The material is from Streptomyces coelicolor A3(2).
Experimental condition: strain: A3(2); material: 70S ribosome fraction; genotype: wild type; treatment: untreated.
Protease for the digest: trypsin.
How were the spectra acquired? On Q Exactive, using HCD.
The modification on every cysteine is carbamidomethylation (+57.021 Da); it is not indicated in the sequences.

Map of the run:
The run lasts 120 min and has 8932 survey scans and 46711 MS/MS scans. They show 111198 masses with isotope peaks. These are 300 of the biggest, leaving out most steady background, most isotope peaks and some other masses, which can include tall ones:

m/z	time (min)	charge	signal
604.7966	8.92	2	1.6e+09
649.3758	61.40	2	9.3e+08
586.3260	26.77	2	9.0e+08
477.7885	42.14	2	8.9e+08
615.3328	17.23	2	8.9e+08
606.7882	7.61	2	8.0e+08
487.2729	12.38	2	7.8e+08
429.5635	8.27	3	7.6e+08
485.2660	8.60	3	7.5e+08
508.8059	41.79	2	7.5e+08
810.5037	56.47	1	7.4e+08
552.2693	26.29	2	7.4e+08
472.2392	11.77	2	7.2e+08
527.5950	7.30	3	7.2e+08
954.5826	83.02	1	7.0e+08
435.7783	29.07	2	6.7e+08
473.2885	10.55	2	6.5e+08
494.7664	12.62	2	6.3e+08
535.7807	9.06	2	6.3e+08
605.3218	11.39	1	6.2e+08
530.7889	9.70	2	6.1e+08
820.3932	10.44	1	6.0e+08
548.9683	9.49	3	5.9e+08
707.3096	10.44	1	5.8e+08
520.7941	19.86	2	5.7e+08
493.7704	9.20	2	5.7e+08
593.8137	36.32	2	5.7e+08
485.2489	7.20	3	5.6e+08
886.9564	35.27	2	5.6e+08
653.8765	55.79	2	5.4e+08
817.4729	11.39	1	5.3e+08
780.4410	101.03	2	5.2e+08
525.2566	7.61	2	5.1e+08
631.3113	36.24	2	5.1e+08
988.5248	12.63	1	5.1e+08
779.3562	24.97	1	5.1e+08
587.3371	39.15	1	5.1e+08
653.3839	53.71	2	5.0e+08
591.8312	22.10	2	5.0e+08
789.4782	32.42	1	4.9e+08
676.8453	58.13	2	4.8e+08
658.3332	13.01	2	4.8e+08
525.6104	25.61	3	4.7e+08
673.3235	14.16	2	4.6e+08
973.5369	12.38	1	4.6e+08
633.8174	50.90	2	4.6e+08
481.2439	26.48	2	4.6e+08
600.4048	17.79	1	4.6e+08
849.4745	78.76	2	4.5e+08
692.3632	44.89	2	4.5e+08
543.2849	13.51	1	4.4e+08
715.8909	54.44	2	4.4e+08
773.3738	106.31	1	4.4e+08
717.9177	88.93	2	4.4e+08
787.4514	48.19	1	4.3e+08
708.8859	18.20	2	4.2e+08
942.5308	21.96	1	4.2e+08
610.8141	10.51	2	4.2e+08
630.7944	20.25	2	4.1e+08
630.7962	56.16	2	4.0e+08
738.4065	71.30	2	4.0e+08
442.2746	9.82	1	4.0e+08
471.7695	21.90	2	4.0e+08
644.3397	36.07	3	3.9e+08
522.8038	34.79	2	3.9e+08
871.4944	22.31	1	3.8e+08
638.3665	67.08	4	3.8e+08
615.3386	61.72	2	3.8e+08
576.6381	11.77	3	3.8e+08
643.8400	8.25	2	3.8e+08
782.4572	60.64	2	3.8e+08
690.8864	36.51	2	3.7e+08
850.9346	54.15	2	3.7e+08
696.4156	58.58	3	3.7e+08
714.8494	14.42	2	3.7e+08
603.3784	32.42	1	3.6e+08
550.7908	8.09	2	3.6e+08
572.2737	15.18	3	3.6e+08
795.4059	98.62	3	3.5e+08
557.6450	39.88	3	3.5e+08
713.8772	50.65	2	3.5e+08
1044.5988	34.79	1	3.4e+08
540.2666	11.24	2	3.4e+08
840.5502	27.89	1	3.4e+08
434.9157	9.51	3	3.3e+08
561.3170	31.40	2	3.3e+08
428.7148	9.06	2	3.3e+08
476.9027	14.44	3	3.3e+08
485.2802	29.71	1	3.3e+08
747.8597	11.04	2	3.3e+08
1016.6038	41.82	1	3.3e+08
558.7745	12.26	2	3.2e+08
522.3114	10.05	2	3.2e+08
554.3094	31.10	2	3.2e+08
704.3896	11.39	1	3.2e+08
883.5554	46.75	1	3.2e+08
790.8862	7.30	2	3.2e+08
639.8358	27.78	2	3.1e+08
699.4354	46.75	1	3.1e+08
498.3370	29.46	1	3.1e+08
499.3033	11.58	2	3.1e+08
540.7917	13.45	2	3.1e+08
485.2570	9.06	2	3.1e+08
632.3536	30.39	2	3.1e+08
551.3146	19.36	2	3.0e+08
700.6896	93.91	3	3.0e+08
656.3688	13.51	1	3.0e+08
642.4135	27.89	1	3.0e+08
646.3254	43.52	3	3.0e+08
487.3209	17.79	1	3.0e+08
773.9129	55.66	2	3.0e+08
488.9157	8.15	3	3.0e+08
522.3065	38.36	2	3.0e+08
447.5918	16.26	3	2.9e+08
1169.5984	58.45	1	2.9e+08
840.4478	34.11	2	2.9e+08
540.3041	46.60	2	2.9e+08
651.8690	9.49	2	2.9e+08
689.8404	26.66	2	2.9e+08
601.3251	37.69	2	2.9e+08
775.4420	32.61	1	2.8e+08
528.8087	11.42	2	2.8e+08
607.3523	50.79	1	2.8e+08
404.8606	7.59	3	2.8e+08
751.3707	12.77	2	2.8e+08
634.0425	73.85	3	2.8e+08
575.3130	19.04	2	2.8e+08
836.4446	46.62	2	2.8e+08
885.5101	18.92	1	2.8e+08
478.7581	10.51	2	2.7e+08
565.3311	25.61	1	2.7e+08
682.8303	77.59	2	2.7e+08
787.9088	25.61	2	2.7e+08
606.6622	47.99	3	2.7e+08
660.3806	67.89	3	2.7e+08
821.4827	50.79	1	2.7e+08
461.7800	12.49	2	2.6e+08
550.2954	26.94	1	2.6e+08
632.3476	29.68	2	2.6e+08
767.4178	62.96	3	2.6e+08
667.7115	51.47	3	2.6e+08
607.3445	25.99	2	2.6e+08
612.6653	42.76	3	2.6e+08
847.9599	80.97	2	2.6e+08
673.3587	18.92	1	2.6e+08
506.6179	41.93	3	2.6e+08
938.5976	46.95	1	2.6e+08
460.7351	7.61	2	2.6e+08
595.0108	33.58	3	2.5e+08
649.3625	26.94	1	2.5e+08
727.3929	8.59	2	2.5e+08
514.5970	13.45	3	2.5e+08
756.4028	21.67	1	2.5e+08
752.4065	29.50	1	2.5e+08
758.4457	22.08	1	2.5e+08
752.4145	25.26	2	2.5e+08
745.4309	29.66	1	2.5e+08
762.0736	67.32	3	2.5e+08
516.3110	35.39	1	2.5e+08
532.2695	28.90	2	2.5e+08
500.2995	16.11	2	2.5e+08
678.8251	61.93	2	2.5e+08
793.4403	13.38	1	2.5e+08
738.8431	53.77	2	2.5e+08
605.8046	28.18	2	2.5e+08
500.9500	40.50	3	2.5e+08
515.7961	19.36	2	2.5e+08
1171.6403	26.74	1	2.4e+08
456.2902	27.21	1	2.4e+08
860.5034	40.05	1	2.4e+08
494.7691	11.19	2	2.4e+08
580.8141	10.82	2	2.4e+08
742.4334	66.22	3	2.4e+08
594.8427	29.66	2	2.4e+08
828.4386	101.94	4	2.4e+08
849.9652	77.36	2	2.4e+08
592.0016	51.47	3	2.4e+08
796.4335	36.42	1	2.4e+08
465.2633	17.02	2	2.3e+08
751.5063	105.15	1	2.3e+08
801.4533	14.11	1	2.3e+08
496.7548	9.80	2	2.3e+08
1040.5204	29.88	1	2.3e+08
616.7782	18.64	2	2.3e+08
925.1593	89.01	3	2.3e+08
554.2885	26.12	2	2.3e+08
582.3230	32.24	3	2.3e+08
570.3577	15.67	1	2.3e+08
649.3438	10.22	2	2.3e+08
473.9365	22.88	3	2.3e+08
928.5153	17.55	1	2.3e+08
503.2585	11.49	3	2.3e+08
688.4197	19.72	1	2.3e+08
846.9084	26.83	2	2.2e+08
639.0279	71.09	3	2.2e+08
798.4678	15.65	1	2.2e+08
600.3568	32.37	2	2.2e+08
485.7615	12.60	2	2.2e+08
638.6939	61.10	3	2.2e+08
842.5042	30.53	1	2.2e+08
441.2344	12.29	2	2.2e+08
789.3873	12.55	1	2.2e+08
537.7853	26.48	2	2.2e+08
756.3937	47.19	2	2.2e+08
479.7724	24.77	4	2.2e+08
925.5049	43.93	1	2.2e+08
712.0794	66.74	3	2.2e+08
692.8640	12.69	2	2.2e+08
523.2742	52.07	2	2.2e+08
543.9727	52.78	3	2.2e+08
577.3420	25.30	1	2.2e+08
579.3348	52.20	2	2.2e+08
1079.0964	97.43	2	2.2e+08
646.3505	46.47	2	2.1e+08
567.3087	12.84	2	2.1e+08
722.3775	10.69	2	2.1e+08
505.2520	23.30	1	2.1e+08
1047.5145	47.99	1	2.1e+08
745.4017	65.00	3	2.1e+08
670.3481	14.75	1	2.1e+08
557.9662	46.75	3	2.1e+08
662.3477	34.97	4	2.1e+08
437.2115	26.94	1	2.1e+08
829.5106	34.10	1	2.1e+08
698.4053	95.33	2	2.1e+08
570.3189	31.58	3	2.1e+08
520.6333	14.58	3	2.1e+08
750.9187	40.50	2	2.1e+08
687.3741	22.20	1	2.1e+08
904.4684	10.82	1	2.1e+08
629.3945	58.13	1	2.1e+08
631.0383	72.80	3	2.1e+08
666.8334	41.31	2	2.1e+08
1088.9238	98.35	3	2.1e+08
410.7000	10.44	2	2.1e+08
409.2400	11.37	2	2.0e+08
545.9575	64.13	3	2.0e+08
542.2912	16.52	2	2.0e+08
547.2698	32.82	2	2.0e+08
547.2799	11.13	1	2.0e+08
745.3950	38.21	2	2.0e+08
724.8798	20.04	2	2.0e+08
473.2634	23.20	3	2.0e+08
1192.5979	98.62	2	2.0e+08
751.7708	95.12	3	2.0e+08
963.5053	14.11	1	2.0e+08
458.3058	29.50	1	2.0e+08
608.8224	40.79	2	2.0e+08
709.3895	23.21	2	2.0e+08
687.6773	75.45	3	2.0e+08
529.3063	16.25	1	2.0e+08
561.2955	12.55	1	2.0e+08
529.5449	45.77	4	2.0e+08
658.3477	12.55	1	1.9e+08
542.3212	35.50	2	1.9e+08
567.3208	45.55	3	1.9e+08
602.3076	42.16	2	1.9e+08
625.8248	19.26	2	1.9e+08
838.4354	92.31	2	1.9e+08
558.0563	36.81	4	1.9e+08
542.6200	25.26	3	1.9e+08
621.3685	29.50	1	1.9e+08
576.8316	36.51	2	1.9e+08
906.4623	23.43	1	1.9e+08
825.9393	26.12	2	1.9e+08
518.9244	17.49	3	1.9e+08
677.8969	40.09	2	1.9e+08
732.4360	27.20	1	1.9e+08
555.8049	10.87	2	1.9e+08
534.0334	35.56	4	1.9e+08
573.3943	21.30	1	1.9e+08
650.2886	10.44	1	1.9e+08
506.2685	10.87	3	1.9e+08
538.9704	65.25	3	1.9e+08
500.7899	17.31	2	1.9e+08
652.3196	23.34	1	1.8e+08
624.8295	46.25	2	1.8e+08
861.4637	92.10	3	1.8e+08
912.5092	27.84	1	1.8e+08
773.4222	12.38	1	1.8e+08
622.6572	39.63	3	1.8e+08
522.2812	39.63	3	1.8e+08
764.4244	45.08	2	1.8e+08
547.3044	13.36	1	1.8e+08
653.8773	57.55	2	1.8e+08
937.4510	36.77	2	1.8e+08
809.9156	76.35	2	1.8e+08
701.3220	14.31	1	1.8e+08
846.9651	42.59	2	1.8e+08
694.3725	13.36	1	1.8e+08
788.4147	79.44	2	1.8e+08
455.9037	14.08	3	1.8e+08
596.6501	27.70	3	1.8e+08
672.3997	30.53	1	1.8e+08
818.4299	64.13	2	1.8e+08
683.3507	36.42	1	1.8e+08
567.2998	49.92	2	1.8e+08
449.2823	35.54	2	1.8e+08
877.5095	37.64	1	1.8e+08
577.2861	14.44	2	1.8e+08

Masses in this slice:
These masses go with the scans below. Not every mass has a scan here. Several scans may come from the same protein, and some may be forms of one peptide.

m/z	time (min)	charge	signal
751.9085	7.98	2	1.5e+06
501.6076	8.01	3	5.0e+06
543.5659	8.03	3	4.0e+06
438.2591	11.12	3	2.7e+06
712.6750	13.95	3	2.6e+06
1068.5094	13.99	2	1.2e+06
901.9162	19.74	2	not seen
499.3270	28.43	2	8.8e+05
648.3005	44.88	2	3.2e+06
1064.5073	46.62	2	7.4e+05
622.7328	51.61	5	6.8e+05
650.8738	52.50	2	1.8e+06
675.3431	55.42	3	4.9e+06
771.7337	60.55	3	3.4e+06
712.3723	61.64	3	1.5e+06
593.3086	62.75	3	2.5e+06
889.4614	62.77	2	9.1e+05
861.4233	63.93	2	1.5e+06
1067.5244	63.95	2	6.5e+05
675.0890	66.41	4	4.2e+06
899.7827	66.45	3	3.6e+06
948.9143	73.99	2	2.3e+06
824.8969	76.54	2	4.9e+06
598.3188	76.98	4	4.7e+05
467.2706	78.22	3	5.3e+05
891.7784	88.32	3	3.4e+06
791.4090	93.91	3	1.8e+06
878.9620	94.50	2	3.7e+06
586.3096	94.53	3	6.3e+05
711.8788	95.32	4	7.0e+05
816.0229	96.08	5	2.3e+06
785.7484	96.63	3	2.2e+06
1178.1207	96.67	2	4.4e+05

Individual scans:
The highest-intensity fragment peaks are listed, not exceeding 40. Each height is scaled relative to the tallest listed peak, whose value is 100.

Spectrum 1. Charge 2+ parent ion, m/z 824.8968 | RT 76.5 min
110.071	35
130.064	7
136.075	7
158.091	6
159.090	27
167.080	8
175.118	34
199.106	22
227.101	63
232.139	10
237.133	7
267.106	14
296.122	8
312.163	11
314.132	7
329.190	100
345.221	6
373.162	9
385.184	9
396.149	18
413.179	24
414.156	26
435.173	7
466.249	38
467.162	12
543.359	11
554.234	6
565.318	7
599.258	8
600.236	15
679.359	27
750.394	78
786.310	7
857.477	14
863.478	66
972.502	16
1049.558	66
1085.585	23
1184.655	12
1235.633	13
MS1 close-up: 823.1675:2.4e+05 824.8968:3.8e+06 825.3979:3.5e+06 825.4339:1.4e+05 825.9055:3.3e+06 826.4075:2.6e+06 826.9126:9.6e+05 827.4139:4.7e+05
Annotation: no assignments
What it could be: no reliable match

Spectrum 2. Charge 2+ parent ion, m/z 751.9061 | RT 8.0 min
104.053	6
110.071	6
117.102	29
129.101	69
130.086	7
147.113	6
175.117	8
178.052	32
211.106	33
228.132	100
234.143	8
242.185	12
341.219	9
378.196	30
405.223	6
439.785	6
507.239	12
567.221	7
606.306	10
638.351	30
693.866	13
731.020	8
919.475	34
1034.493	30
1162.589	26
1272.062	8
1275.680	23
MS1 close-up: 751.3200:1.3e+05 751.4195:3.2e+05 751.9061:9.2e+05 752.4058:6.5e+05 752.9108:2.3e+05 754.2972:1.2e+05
Annotation: 129.101 = y1-H2O; 130.086 = y1-NH3; 147.113 = y1; 211.106 = b2-NH3; 228.132 = b2; 234.143 = y2; 242.185 = LK internal; 341.219 = b3; 378.196 = y4; 507.239 = y5; 606.306 = y6; 638.351 = y12++; 693.866 = y13-NH3++; 919.475 = y9; 1034.493 = y10; 1162.589 = y11; 1275.680 = y12
What it could be:
* VQLKDGQKVEGSSK - 99%
From: ATP-dependent zinc metalloprotease FtsH (ftsH, Q9X8I4)

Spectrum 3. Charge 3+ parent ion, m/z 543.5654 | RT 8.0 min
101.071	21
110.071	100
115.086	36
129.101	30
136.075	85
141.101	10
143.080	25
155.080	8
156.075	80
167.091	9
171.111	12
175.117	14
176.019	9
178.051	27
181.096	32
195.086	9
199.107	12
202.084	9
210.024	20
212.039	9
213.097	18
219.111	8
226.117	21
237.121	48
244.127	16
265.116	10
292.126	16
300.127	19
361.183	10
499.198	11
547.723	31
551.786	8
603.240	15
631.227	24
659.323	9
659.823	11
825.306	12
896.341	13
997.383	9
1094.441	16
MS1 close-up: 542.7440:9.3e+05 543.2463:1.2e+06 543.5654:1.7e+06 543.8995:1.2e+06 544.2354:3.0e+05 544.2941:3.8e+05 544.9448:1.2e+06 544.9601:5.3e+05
Annotation: 101.071 = Q immonium; 110.071 = H immonium; 115.086 = a2; 136.075 = Y immonium; 143.080 = b2; 156.075 = y1; 171.111 = PT-CO internal; 181.096 = PT-H2O internal; 195.086 = y2-H2O; 199.107 = PT internal; 213.097 = y2; 226.117 = b3-H2O; 237.121 = TY-CO internal; 244.127 = b3; 265.116 = TY internal; 292.126 = YQ internal; 300.127 = y3; 499.198 = y10++; 547.723 = y11++; 603.240 = y12-NH3++; 631.227 = y6; 825.306 = y8; 896.341 = y9; 997.383 = y10; 1094.441 = y11
What it could be:
* AATYQPTAGHSEDSGH - 99%
From: Copper chaperone PCu(A)C (SCO3965, Q93J41)

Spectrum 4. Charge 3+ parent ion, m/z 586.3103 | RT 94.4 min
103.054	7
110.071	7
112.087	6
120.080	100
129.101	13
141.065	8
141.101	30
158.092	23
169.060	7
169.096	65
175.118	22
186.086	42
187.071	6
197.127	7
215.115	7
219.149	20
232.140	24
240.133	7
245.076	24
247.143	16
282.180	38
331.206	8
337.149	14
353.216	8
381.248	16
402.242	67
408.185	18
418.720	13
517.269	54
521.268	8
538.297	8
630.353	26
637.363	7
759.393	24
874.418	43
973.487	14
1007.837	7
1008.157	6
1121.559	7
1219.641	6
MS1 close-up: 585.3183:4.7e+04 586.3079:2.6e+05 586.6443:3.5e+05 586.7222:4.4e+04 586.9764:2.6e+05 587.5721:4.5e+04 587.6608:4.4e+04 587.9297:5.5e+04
Annotation: 112.087 = R-NH3 immonium; 120.080 = F immonium; 141.101 = AP-CO internal; 158.092 = a2; 169.060 = b2-NH3; 169.096 = AP internal; 175.118 = y1; 186.086 = b2; 187.071 = DA internal; 215.115 = y2-NH3; 219.149 = VF-CO internal; 232.140 = y2; 240.133 = APA internal; 245.076 = DE internal; 247.143 = VF internal; 282.180 = PAI internal; 331.206 = y3; 337.149 = b4-NH3; 353.216 = APAI internal; 381.248 = PAIV internal; 402.242 = y4; 408.185 = b5-NH3; 517.269 = y5; 521.268 = b6-NH3; 538.297 = b6; 630.353 = y6; 637.363 = b7; 759.393 = y7; 874.418 = y8; 973.487 = y9
What it could be:
* ANAPAIVFVDEIDAVGR - 99%
From: ATP-dependent zinc metalloprotease FtsH (ftsH, Q9X8I4)

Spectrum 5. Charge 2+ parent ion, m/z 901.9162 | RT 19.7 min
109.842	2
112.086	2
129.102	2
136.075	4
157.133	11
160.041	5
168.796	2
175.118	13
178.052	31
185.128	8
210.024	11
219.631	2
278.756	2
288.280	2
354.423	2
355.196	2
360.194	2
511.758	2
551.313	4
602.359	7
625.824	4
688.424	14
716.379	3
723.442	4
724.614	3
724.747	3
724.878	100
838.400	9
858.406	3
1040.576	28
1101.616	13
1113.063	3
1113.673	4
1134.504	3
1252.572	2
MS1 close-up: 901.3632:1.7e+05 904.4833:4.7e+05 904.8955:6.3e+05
Annotation: no assignments
What it could be: unidentified

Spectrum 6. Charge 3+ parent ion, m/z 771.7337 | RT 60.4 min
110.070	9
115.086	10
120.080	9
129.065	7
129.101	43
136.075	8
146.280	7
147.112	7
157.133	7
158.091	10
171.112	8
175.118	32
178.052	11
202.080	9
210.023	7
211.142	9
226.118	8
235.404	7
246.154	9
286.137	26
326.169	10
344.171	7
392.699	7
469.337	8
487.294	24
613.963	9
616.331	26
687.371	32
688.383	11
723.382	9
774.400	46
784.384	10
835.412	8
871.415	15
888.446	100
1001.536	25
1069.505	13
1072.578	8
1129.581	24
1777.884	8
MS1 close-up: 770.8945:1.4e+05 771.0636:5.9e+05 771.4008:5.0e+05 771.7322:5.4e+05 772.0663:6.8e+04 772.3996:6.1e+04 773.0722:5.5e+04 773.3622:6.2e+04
Annotation: 129.065 = GA internal; 158.091 = y1-NH3; 171.112 = b2; 175.118 = y1; 202.080 = NS internal; 211.142 = PL internal; 246.154 = y2; 286.137 = b3; 326.169 = DPL internal; 487.294 = y4; 616.331 = y5; 687.371 = y6; 774.400 = y7; 835.412 = b8-H2O; 871.415 = y8-NH3; 888.446 = y8; 1001.536 = y9; 1069.505 = b10; 1072.578 = y10; 1129.581 = y11
What it could be:
* LGDPLDKNTDIGAINSAEQLAR isolated at M+2 - 99%
From: Aldehyde dehydrogenase (SCO4913, Q9AD84)

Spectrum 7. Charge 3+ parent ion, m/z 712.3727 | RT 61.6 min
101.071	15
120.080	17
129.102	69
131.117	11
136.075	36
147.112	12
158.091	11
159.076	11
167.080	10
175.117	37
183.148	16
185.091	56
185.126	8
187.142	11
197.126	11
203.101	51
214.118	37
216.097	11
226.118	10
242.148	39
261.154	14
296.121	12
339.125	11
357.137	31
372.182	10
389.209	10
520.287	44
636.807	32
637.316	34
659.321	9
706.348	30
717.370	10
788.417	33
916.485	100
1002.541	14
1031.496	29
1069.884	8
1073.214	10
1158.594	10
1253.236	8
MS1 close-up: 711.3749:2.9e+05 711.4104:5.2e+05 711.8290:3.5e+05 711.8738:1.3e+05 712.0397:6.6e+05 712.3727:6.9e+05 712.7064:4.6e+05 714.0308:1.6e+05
Annotation: 101.071 = Q immonium; 129.102 = y1-H2O; 136.075 = Y immonium; 147.112 = y1; 242.148 = b2; 261.154 = y2; 372.182 = y3-NH3; 389.209 = y3; 788.417 = y7; 1002.541 = y9
What it could be:
* IQASYIGDQGVTLANTLQNK isolated at M+1 - 90%
From: ATP-dependent zinc metalloprotease FtsH (ftsH, Q9X8I4)

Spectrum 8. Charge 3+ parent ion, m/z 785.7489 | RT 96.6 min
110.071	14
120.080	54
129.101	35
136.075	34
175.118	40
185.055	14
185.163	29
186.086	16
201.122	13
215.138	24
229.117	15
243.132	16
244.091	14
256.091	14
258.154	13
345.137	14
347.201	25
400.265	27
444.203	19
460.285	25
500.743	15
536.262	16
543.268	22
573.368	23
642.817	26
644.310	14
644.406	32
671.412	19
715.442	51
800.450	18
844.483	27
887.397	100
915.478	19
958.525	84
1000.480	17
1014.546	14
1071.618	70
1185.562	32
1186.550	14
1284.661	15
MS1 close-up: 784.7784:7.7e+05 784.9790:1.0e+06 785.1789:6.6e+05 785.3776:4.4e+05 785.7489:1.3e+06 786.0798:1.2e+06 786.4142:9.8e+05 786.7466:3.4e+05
Annotation: 175.118 = y1; 186.086 = AN internal; 201.122 = DL-CO internal; 215.138 = LT internal; 229.117 = DL internal; 244.091 = NE internal; 258.154 = b2; 345.137 = TGAD internal; 347.201 = y3; 444.203 = b9++; 460.285 = y4; 500.743 = b10++; 536.262 = b11++; 543.268 = b5; 573.368 = y5; 642.817 = b13++; 644.310 = b6; 644.406 = y6; 715.442 = y7; 844.483 = y8; 887.397 = b9; 958.525 = y9; 1000.480 = b10; 1071.618 = y10; 1185.562 = b12
What it could be:
* RTPGMTGADLANVLNEAALLTAR - 99%
From: ATP-dependent zinc metalloprotease FtsH (ftsH, Q9X8I4)

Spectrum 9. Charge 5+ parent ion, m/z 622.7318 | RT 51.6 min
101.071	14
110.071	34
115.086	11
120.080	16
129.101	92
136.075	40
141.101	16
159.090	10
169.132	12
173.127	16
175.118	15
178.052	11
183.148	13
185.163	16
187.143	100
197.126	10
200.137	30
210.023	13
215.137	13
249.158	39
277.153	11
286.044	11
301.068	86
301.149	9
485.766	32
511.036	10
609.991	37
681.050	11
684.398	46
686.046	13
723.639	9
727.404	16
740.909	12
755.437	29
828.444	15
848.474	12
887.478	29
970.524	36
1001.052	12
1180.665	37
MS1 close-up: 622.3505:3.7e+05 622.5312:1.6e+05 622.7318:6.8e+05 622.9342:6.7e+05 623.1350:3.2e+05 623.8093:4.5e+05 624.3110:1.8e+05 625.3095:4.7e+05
Annotation: 175.118 = y1; 187.143 = a2; 197.126 = b2-H2O; 215.137 = b2; 301.149 = DGK internal; 485.766 = y9++; 727.404 = b6; 740.909 = y14++; 828.444 = b7; 970.524 = y9; 1180.665 = y11
What it could be:
* TINRLETVDDGSITIDGKPLPAEGKELAR isolated at M+1 - 90%
From: ABC-type polar-amino-acid transporter (gluA, O50495)

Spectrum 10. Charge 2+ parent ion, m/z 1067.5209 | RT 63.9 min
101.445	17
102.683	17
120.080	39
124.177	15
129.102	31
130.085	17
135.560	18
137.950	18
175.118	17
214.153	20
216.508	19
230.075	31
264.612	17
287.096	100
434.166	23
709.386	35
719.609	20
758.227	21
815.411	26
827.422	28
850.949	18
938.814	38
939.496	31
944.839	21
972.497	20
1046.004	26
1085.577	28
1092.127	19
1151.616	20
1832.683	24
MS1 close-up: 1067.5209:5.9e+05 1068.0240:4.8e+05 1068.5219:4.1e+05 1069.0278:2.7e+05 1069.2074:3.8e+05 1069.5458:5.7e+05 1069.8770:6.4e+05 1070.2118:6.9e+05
Annotation: no assignments
What it could be: none found

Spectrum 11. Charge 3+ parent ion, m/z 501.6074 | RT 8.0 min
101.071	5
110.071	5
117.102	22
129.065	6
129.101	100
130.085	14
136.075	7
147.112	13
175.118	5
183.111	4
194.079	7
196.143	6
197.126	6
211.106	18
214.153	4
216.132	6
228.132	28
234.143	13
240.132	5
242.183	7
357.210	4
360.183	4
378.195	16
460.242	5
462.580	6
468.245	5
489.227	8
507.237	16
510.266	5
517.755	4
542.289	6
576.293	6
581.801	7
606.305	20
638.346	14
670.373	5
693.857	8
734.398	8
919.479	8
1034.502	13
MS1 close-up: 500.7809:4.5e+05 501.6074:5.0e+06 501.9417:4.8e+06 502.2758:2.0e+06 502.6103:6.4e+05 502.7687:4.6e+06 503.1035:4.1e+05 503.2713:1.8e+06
Same neutral mass as scan 2, at another charge and at about the same time. Recurring here: that scan's y1, y2, y4, y5, y6, y9, y10 and y12++.
Annotation: 101.071 = Q immonium; 129.101 = y1-H2O; 130.085 = y1-NH3; 147.112 = y1; 211.106 = b2-NH3; 216.132 = y2-H2O; 228.132 = b2; 234.143 = y2; 242.183 = LK internal; 357.210 = LKD internal; 360.183 = y4-H2O; 378.195 = y4; 460.242 = y9++; 489.227 = y5-H2O; 507.237 = y5; 517.755 = y10++; 581.801 = y11++; 606.305 = y6; 638.346 = y12++; 693.857 = y13-NH3++; 734.398 = y7; 919.479 = y9; 1034.502 = y10
What it could be:
* VQLKDGQKVEGSSK - 99%
From: ATP-dependent zinc metalloprotease FtsH (ftsH, Q9X8I4)

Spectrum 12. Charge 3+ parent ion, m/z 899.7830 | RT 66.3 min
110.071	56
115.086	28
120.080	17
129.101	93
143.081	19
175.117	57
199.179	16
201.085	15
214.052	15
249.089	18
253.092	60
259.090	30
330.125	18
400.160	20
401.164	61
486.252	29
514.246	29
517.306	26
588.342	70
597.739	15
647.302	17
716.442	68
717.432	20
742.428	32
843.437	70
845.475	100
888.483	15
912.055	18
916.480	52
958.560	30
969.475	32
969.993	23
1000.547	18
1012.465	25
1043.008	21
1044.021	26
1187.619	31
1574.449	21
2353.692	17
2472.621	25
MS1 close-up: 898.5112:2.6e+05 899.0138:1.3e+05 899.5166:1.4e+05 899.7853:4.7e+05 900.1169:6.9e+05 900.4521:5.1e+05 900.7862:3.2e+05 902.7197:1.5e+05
Annotation: 110.071 = H immonium; 115.086 = a2; 120.080 = F immonium; 143.081 = b2; 175.117 = y1; 201.085 = AE internal; 253.092 = HD internal; 259.090 = EE internal; 330.125 = AEE internal; 400.160 = FHD internal; 401.164 = b4; 486.252 = a5; 514.246 = b5; 517.306 = y5; 588.342 = y6; 647.302 = b12-H2O++; 716.442 = y7; 843.437 = y17++; 845.475 = y8; 958.560 = y9; 969.475 = y19++; 1012.465 = b9; 1043.008 = y20++; 1187.619 = y11
What it could be:
* AAEELVFHDPTTGAANDIEKATGLAR - 99%
From: ATP-dependent zinc metalloprotease FtsH (ftsH, Q9X8I4)

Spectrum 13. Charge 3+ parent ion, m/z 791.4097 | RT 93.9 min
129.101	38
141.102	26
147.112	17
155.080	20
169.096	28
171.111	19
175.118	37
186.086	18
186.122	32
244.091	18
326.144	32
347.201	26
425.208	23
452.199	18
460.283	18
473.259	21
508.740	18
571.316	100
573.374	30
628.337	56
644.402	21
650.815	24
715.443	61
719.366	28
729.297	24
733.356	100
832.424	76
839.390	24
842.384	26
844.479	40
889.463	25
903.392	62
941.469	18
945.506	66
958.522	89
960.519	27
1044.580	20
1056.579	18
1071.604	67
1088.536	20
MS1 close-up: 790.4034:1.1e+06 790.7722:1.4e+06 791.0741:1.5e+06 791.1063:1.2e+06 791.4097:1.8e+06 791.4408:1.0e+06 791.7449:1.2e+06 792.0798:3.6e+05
Annotation: 175.118 = y1; 244.091 = GAD internal; 347.201 = y3; 452.199 = b9++; 460.283 = y4; 508.740 = b10++; 644.402 = y6; 715.443 = y7; 839.390 = b9-CH4SO; 844.479 = y8; 903.392 = b9; 958.522 = y9; 1071.604 = y10
What it could be:
* RTPGM(+15.99)TGADLAN(+0.98)VLNEAALLTAR - 40%
* RTPGM(+15.99)TGADLANVLNEAALLTAR isolated at M+1 - 35%
* RTP(+15.99)GMTGADLANVLNEAALLTAR isolated at M+1 - 10%
From: ATP-dependent zinc metalloprotease FtsH (ftsH, Q9X8I4)

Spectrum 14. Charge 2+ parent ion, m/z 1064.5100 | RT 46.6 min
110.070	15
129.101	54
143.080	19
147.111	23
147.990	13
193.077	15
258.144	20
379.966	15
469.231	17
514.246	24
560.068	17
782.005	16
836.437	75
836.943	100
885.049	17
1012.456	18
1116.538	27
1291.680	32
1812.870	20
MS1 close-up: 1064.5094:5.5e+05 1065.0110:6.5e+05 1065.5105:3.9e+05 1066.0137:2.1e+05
Compared with scan 12, this peptide measures about 569.32 Da lighter. Recurring here: scan 12's b2, b5 and b9.
Annotation: 110.070 = H immonium; 129.101 = y1-H2O; 143.080 = b2; 147.111 = y1; 258.144 = y2-H2O; 514.246 = b5; 1012.456 = b9; 1116.538 = y11
What it could be:
* AAEELVFHDPTTGAANDIEK - 60%
From: ATP-dependent zinc metalloprotease FtsH (ftsH, Q9X8I4), if the peptide is right

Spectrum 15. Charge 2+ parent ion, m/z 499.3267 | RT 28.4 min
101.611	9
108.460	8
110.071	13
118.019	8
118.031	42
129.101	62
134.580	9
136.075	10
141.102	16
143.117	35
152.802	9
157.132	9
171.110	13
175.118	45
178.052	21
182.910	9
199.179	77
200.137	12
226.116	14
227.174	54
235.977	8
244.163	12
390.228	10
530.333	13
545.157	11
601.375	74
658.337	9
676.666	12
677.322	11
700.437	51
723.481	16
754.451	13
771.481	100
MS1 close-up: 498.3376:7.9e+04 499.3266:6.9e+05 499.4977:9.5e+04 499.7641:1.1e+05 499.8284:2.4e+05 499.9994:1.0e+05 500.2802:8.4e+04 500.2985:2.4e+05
Annotation: 143.117 = AV-CO internal; 171.110 = AV internal; 175.118 = y1; 199.179 = a2; 227.174 = b2; 530.333 = y4; 601.375 = y5; 700.437 = y6; 754.451 = y7-NH3; 771.481 = y7
What it could be:
* ILAVANKLR - 99%
From: Aldehyde dehydrogenase (SCO4913, Q9AD84)

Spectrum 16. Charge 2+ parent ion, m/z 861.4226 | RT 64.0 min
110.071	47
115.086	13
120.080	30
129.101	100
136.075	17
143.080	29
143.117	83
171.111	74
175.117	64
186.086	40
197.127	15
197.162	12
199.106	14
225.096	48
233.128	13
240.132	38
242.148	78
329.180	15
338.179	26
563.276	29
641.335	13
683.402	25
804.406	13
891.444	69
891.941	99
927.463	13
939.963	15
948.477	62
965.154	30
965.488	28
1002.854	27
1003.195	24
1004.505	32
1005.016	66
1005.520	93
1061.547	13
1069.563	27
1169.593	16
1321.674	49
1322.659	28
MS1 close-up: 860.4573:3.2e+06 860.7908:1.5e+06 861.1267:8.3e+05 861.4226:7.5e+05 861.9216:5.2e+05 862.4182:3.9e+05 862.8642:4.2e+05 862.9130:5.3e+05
Annotation: 129.101 = y1-H2O; 136.075 = Y immonium; 186.086 = b2; 563.276 = y4; 804.406 = y7; 891.444 = y8; 1061.547 = y10; 1321.674 = y12
What it could be:
* ANNTPYGLSAGIWTEK - 90%
From: Aldehyde dehydrogenase (SCO4913, Q9AD84)

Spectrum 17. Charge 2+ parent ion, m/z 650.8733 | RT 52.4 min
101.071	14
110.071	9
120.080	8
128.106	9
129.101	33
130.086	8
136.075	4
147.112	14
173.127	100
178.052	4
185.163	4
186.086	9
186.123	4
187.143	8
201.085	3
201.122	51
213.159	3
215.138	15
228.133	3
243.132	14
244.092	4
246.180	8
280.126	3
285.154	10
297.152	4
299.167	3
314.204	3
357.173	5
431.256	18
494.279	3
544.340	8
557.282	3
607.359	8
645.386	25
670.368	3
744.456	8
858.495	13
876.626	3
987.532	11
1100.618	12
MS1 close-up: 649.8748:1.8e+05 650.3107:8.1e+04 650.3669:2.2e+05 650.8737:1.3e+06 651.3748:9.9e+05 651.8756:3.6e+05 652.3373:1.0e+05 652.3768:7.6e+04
Annotation: 101.071 = Q immonium; 129.101 = y1-H2O; 130.086 = y1-NH3; 147.112 = y1; 173.127 = a2; 185.163 = VL-CO internal; 186.086 = GQ internal; 187.143 = TL-CO internal; 201.122 = b2; 213.159 = VL internal; 215.138 = TL internal; 228.133 = QV internal; 243.132 = LE internal; 244.092 = EN internal; 246.180 = y2; 285.154 = GQV internal; 299.167 = LGQ internal; 314.204 = b3; 357.173 = LEN internal; 431.256 = y4; 494.279 = y9++; 544.340 = y5; 557.282 = b5; 645.386 = y6; 744.456 = y7; 858.495 = y8; 987.532 = y9; 1100.618 = y10
What it could be:
* TVLENVTLGQVK - 99%
From: ABC-type polar-amino-acid transporter (gluA, O50495)

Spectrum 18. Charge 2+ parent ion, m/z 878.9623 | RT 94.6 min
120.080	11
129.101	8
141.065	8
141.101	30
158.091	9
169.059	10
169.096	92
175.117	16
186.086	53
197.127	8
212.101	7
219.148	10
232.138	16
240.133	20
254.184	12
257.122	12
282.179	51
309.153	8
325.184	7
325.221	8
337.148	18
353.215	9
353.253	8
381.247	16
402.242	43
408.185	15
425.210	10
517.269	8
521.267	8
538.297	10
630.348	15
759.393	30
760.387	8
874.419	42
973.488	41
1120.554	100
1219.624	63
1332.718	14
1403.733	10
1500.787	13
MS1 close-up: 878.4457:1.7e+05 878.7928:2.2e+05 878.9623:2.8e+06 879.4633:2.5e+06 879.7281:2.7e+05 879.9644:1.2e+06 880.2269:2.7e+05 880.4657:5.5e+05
The same neutral mass as scan 4, at another charge and at about the same time. Shared peaks include scan 4's y1, y2, y4, y5, y6, y7, y8 and y9.
Annotation: 120.080 = F immonium; 141.101 = AP-CO internal; 158.091 = a2; 169.059 = b2-NH3; 169.096 = AP internal; 175.117 = y1; 186.086 = b2; 232.138 = y2; 240.133 = APA internal; 257.122 = b3; 282.179 = PAI internal; 337.148 = b4-NH3; 353.215 = APAI internal; 381.247 = PAIV internal; 402.242 = y4; 408.185 = b5-NH3; 425.210 = b5; 517.269 = y5; 521.267 = b6-NH3; 538.297 = b6; 630.348 = y6; 759.393 = y7; 874.419 = y8; 973.488 = y9; 1120.554 = y10; 1219.624 = y11; 1332.718 = y12; 1403.733 = y13; 1500.787 = y14
What it could be:
* ANAPAIVFVDEIDAVGR - 99%
From: ATP-dependent zinc metalloprotease FtsH (ftsH, Q9X8I4)

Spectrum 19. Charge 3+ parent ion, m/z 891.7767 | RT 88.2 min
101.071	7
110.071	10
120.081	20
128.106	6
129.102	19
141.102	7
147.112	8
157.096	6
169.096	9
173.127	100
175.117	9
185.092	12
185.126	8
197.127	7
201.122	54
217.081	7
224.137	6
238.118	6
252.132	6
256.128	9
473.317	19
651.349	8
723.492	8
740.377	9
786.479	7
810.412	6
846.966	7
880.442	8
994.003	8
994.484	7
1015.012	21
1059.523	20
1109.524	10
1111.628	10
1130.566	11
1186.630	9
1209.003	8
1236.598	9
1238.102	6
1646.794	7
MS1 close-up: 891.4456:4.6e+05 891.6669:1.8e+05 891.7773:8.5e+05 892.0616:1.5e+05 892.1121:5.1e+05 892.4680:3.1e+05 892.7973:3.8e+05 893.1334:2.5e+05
Annotation: 129.102 = y1-H2O; 141.102 = PA-CO internal; 147.112 = y1; 157.096 = SP-CO internal; 169.096 = PA internal; 173.127 = a2; 185.092 = SP internal; 201.122 = b2; 217.081 = SE internal; 238.118 = SPA-H2O internal; 256.128 = SPA internal; 473.317 = y4; 994.003 = y19++; 1059.523 = y10; 1130.566 = y11; 1236.598 = y24++
What it could be:
* TVSPATEEVLSEVAEAGEADVDRAVK isolated at M+1 - 60%
From: Aldehyde dehydrogenase (SCO4913, Q9AD84), if the peptide is right

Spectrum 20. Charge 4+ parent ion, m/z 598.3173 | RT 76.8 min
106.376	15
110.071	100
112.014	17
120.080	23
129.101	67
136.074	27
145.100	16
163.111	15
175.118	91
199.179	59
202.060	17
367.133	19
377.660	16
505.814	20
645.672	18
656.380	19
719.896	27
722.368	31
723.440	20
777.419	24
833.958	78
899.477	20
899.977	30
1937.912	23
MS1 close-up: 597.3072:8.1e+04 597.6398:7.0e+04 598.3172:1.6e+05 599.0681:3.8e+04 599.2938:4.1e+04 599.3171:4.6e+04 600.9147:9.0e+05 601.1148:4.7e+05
Annotation: 110.071 = H immonium; 175.118 = y1; 199.179 = a2; 367.133 = DNH internal; 505.814 = y9++; 645.672 = y17+++; 656.380 = y6; 719.896 = y13++; 777.419 = y14++; 833.958 = y15++; 899.477 = y16++; 899.977 = y16++ isotope
What it could be:
* LIDNHMLDEAIDRVVAGPQKR - 90%
From: ATP-dependent zinc metalloprotease FtsH (ftsH, Q9X8I4)

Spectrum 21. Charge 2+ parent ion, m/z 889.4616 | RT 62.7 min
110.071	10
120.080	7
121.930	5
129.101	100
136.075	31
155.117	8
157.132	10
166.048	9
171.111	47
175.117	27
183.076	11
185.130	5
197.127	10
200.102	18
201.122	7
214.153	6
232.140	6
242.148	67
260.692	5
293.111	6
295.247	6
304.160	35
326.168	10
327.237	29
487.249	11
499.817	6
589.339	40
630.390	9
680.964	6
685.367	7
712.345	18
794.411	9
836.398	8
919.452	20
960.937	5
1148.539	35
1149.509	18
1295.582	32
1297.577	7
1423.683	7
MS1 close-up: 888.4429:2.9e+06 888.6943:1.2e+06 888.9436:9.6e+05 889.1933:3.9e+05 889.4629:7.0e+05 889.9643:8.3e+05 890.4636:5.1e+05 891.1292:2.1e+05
Annotation: 120.080 = F immonium; 171.111 = b2; 175.117 = y1; 214.153 = a3; 232.140 = y2; 242.148 = b3; 487.249 = b10++; 589.339 = y5; 630.390 = b6; 712.345 = y13++; 919.452 = y8; 1148.539 = y11; 1295.582 = y12; 1423.683 = y13
What it could be:
* LGAIKFGGDNSEPFLGR - 99%
From: ATP-dependent zinc metalloprotease FtsH (ftsH, Q9X8I4)

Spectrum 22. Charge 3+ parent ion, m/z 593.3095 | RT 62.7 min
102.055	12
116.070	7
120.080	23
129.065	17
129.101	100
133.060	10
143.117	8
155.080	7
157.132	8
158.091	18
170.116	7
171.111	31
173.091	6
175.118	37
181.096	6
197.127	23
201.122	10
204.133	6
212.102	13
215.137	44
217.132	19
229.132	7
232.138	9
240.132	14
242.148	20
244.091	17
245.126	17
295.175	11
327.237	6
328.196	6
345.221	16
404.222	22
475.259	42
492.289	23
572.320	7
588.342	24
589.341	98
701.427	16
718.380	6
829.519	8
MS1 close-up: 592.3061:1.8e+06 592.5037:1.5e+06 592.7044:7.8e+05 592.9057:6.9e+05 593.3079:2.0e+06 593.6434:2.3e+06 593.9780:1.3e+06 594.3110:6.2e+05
Same neutral mass as scan 21, in a different charge state and at about the same time. Recurring here: scan 21's b2, b3, y1, y2 and y5.
Annotation: 102.055 = E immonium; 120.080 = F immonium; 129.065 = GA internal; 143.117 = a2; 158.091 = y1-NH3; 171.111 = b2; 175.118 = y1; 217.132 = PF-CO internal; 232.138 = y2; 242.148 = b3; 245.126 = PF internal; 295.175 = y5++; 328.196 = y3-NH3; 345.221 = y3; 475.259 = y4-NH3; 492.289 = y4; 572.320 = y5-NH3; 589.341 = y5; 718.380 = y6
What it could be:
* LGAIKFGGDNSEPFLGR - 99%
From: ATP-dependent zinc metalloprotease FtsH (ftsH, Q9X8I4)

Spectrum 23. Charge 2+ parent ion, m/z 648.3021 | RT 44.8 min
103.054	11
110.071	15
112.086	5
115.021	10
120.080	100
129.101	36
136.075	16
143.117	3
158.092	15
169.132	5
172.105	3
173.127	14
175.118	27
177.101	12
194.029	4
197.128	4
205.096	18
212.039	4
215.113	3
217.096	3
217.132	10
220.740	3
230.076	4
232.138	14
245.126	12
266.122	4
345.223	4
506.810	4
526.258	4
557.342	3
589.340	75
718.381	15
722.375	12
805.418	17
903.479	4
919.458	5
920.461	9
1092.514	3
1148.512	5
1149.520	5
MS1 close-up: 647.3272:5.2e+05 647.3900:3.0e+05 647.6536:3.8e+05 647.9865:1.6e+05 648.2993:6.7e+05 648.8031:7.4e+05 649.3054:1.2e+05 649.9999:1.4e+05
Against scan 22, the neutral mass is about 482.32 Da lighter. Recurring here: scan 22's y1, y2, y3, y5 and y6.
Annotation: 112.086 = R-NH3 immonium; 120.080 = F immonium; 158.092 = y1-NH3; 175.118 = y1; 177.101 = a2; 205.096 = b2; 215.113 = y2-NH3; 217.132 = PF-CO internal; 230.076 = DN internal; 232.138 = y2; 245.126 = PF internal; 345.223 = y3; 589.340 = y5; 718.381 = y6; 805.418 = y7; 919.458 = y8; 1148.512 = y11; 1149.520 = y11 isotope
What it could be:
* FGGDNSEPFLGR - 99%
From: ATP-dependent zinc metalloprotease FtsH (ftsH, Q9X8I4)

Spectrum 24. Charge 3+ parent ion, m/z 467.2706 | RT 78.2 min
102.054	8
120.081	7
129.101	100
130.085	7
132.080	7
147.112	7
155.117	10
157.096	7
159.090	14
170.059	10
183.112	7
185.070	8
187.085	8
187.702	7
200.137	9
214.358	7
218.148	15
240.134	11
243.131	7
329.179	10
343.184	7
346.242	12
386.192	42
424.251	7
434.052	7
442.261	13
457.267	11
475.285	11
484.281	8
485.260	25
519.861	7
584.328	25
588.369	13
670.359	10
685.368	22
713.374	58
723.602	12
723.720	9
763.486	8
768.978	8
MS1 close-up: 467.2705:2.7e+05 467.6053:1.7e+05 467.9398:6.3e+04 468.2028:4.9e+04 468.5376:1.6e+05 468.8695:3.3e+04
Annotation: no assignments
What it could be: no confident match

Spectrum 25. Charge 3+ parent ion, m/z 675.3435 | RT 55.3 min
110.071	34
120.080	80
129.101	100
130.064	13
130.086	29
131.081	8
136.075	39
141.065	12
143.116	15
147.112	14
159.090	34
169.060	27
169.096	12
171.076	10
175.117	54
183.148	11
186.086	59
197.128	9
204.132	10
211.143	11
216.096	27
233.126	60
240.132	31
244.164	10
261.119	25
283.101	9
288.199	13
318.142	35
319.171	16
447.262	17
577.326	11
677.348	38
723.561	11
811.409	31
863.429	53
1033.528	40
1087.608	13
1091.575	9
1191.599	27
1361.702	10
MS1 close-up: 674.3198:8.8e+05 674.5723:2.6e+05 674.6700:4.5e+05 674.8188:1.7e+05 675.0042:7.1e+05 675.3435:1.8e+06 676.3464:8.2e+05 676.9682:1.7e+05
Annotation: 136.075 = Y immonium; 159.090 = W immonium; 169.060 = b2-NH3; 175.117 = y1; 186.086 = b2; 216.096 = NT internal; 233.126 = PY-CO internal; 261.119 = PY internal; 283.101 = b3-NH3; 318.142 = PYG internal; 319.171 = y3; 447.262 = y4; 677.348 = y6; 811.409 = y15++; 863.429 = y7; 1033.528 = y9; 1191.599 = y11; 1361.702 = y13
What it could be:
* ANNTPYGLSAGIWTEKGSR isolated at M+2 - 90%
From: Aldehyde dehydrogenase (SCO4913, Q9AD84)

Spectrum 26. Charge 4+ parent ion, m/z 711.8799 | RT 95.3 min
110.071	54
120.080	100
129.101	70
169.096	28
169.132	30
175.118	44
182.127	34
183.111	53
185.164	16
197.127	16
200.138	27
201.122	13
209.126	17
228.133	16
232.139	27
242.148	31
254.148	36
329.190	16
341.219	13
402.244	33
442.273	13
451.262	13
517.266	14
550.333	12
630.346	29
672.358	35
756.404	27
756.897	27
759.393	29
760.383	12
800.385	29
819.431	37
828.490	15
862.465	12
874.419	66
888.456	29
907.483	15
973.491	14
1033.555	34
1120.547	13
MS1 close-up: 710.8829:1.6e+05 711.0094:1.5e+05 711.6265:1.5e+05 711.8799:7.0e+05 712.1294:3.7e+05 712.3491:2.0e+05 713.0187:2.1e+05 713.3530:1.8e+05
Annotation: 120.080 = b2-NH3++; 169.096 = AP internal; 175.118 = y1; 200.138 = AK internal; 228.133 = AVG internal; 232.139 = y2; 402.244 = y4; 517.266 = y5; 630.346 = y6; 672.358 = b12++; 756.404 = b14++; 759.393 = y7; 760.383 = b6; 862.465 = b16++; 874.419 = y8; 888.456 = b7; 973.491 = y9; 1033.555 = y20-H2O++; 1120.547 = y10
What it could be:
* VRDLFEQAKANAPAIVFVDEIDAVGR isolated at M+1 - 90%
From: ATP-dependent zinc metalloprotease FtsH (ftsH, Q9X8I4)

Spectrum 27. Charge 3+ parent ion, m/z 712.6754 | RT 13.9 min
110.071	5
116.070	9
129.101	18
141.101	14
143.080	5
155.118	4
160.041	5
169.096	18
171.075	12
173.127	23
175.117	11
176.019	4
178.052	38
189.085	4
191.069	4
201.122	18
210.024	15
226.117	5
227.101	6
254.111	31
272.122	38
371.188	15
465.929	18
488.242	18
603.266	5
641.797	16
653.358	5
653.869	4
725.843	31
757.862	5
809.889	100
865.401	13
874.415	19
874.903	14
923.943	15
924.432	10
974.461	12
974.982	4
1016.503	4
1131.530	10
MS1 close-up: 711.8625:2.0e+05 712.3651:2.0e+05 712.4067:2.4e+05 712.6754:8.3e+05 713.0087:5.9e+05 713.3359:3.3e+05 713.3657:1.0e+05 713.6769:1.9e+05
Annotation: 141.101 = PA-CO internal; 169.096 = PA internal; 171.075 = b2-H2O; 173.127 = TV-CO internal; 189.085 = b2; 201.122 = TV internal; 227.101 = EP internal; 272.122 = b3-H2O; 371.188 = b4-H2O; 488.242 = y4; 603.266 = y5; 641.797 = y11++; 725.843 = y13++; 809.889 = y15++; 865.401 = y16-H2O++; 874.415 = y16++; 923.943 = y17++; 974.461 = y18++
What it could be:
* STTVEPAPAPERAPEDRPES - 90%
From: ATP-dependent zinc metalloprotease FtsH (ftsH, Q9X8I4)

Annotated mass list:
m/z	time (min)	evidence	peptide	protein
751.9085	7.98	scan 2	VQLKDGQKVEGSSK	ftsH
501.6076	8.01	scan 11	VQLKDGQKVEGSSK	ftsH
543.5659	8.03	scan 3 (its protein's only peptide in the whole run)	AATYQPTAGHSEDSGH	Copper chaperone PCu(A)C (Q93J41) (rests on one peptide)
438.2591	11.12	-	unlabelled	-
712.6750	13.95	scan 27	STTVEPAPAPERAPEDRPES	ftsH
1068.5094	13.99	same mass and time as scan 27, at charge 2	STTVEPAPAPERAPEDRPES	ftsH
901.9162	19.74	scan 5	unlabelled	-
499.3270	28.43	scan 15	ILAVANKLR	Aldehyde dehydrogenase (Q9AD84)
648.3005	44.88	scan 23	FGGDNSEPFLGR	ftsH
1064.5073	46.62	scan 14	AAEELVFHDPTTGAANDIEK (uncertain)	ftsH, if the peptide is right
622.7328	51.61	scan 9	TINRLETVDDGSITIDGKPLPAEGKELAR isolated at M+1	gluA
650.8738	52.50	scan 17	TVLENVTLGQVK	gluA
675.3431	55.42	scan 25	ANNTPYGLSAGIWTEKGSR isolated at M+2	Aldehyde dehydrogenase (Q9AD84)
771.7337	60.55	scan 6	LGDPLDKNTDIGAINSAEQLAR isolated at M+2	Aldehyde dehydrogenase (Q9AD84)
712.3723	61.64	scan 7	IQASYIGDQGVTLANTLQNK isolated at M+1	ftsH
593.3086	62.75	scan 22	LGAIKFGGDNSEPFLGR	ftsH
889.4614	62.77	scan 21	LGAIKFGGDNSEPFLGR	ftsH
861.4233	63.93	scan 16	ANNTPYGLSAGIWTEK	Aldehyde dehydrogenase (Q9AD84)
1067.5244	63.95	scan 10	unlabelled	-
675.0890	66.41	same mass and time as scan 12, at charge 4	AAEELVFHDPTTGAANDIEKATGLAR	ftsH
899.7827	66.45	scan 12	AAEELVFHDPTTGAANDIEKATGLAR	ftsH
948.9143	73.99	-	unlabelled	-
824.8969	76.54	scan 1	unlabelled	-
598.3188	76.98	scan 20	LIDNHMLDEAIDRVVAGPQKR	ftsH
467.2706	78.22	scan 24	unlabelled	-
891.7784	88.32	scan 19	TVSPATEEVLSEVAEAGEADVDRAVK isolated at M+1 (uncertain)	Aldehyde dehydrogenase (Q9AD84), if the peptide is right
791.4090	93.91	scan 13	RTPGM(+15.99)TGADLAN(+0.98)VLNEAALLTAR (modification uncertain)	ftsH
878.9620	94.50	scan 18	ANAPAIVFVDEIDAVGR	ftsH
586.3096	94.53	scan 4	ANAPAIVFVDEIDAVGR	ftsH
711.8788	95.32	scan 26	VRDLFEQAKANAPAIVFVDEIDAVGR isolated at M+1	ftsH
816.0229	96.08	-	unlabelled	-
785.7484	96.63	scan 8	RTPGMTGADLANVLNEAALLTAR	ftsH
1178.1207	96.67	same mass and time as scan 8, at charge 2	RTPGMTGADLANVLNEAALLTAR	ftsH

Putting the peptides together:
- Scans 2, 4, 7, 8, 11, 12, 13, 18, 20, 21, 22, 23, 26 and 27: 10 peptides of ATP-dependent zinc metalloprotease FtsH (ftsH, Q9X8I4). These scans cover residues 55-88, 241-266, 360-382, 387-407, 482-507, 519-535 and 649-668 of its 668 residues. Scan 14 may belong here too.
- Scans 6, 15, 16 and 25: 4 peptides of Aldehyde dehydrogenase (SCO4913, Q9AD84). These scans cover residues 323-344 and 412-439 of its 480 residues. Scan 19 may belong here too.
- Scans 9 and 17: 2 peptides of ABC-type polar-amino-acid transporter (gluA, O50495). These scans cover residues 62-90 and 109-120 of its 258 residues.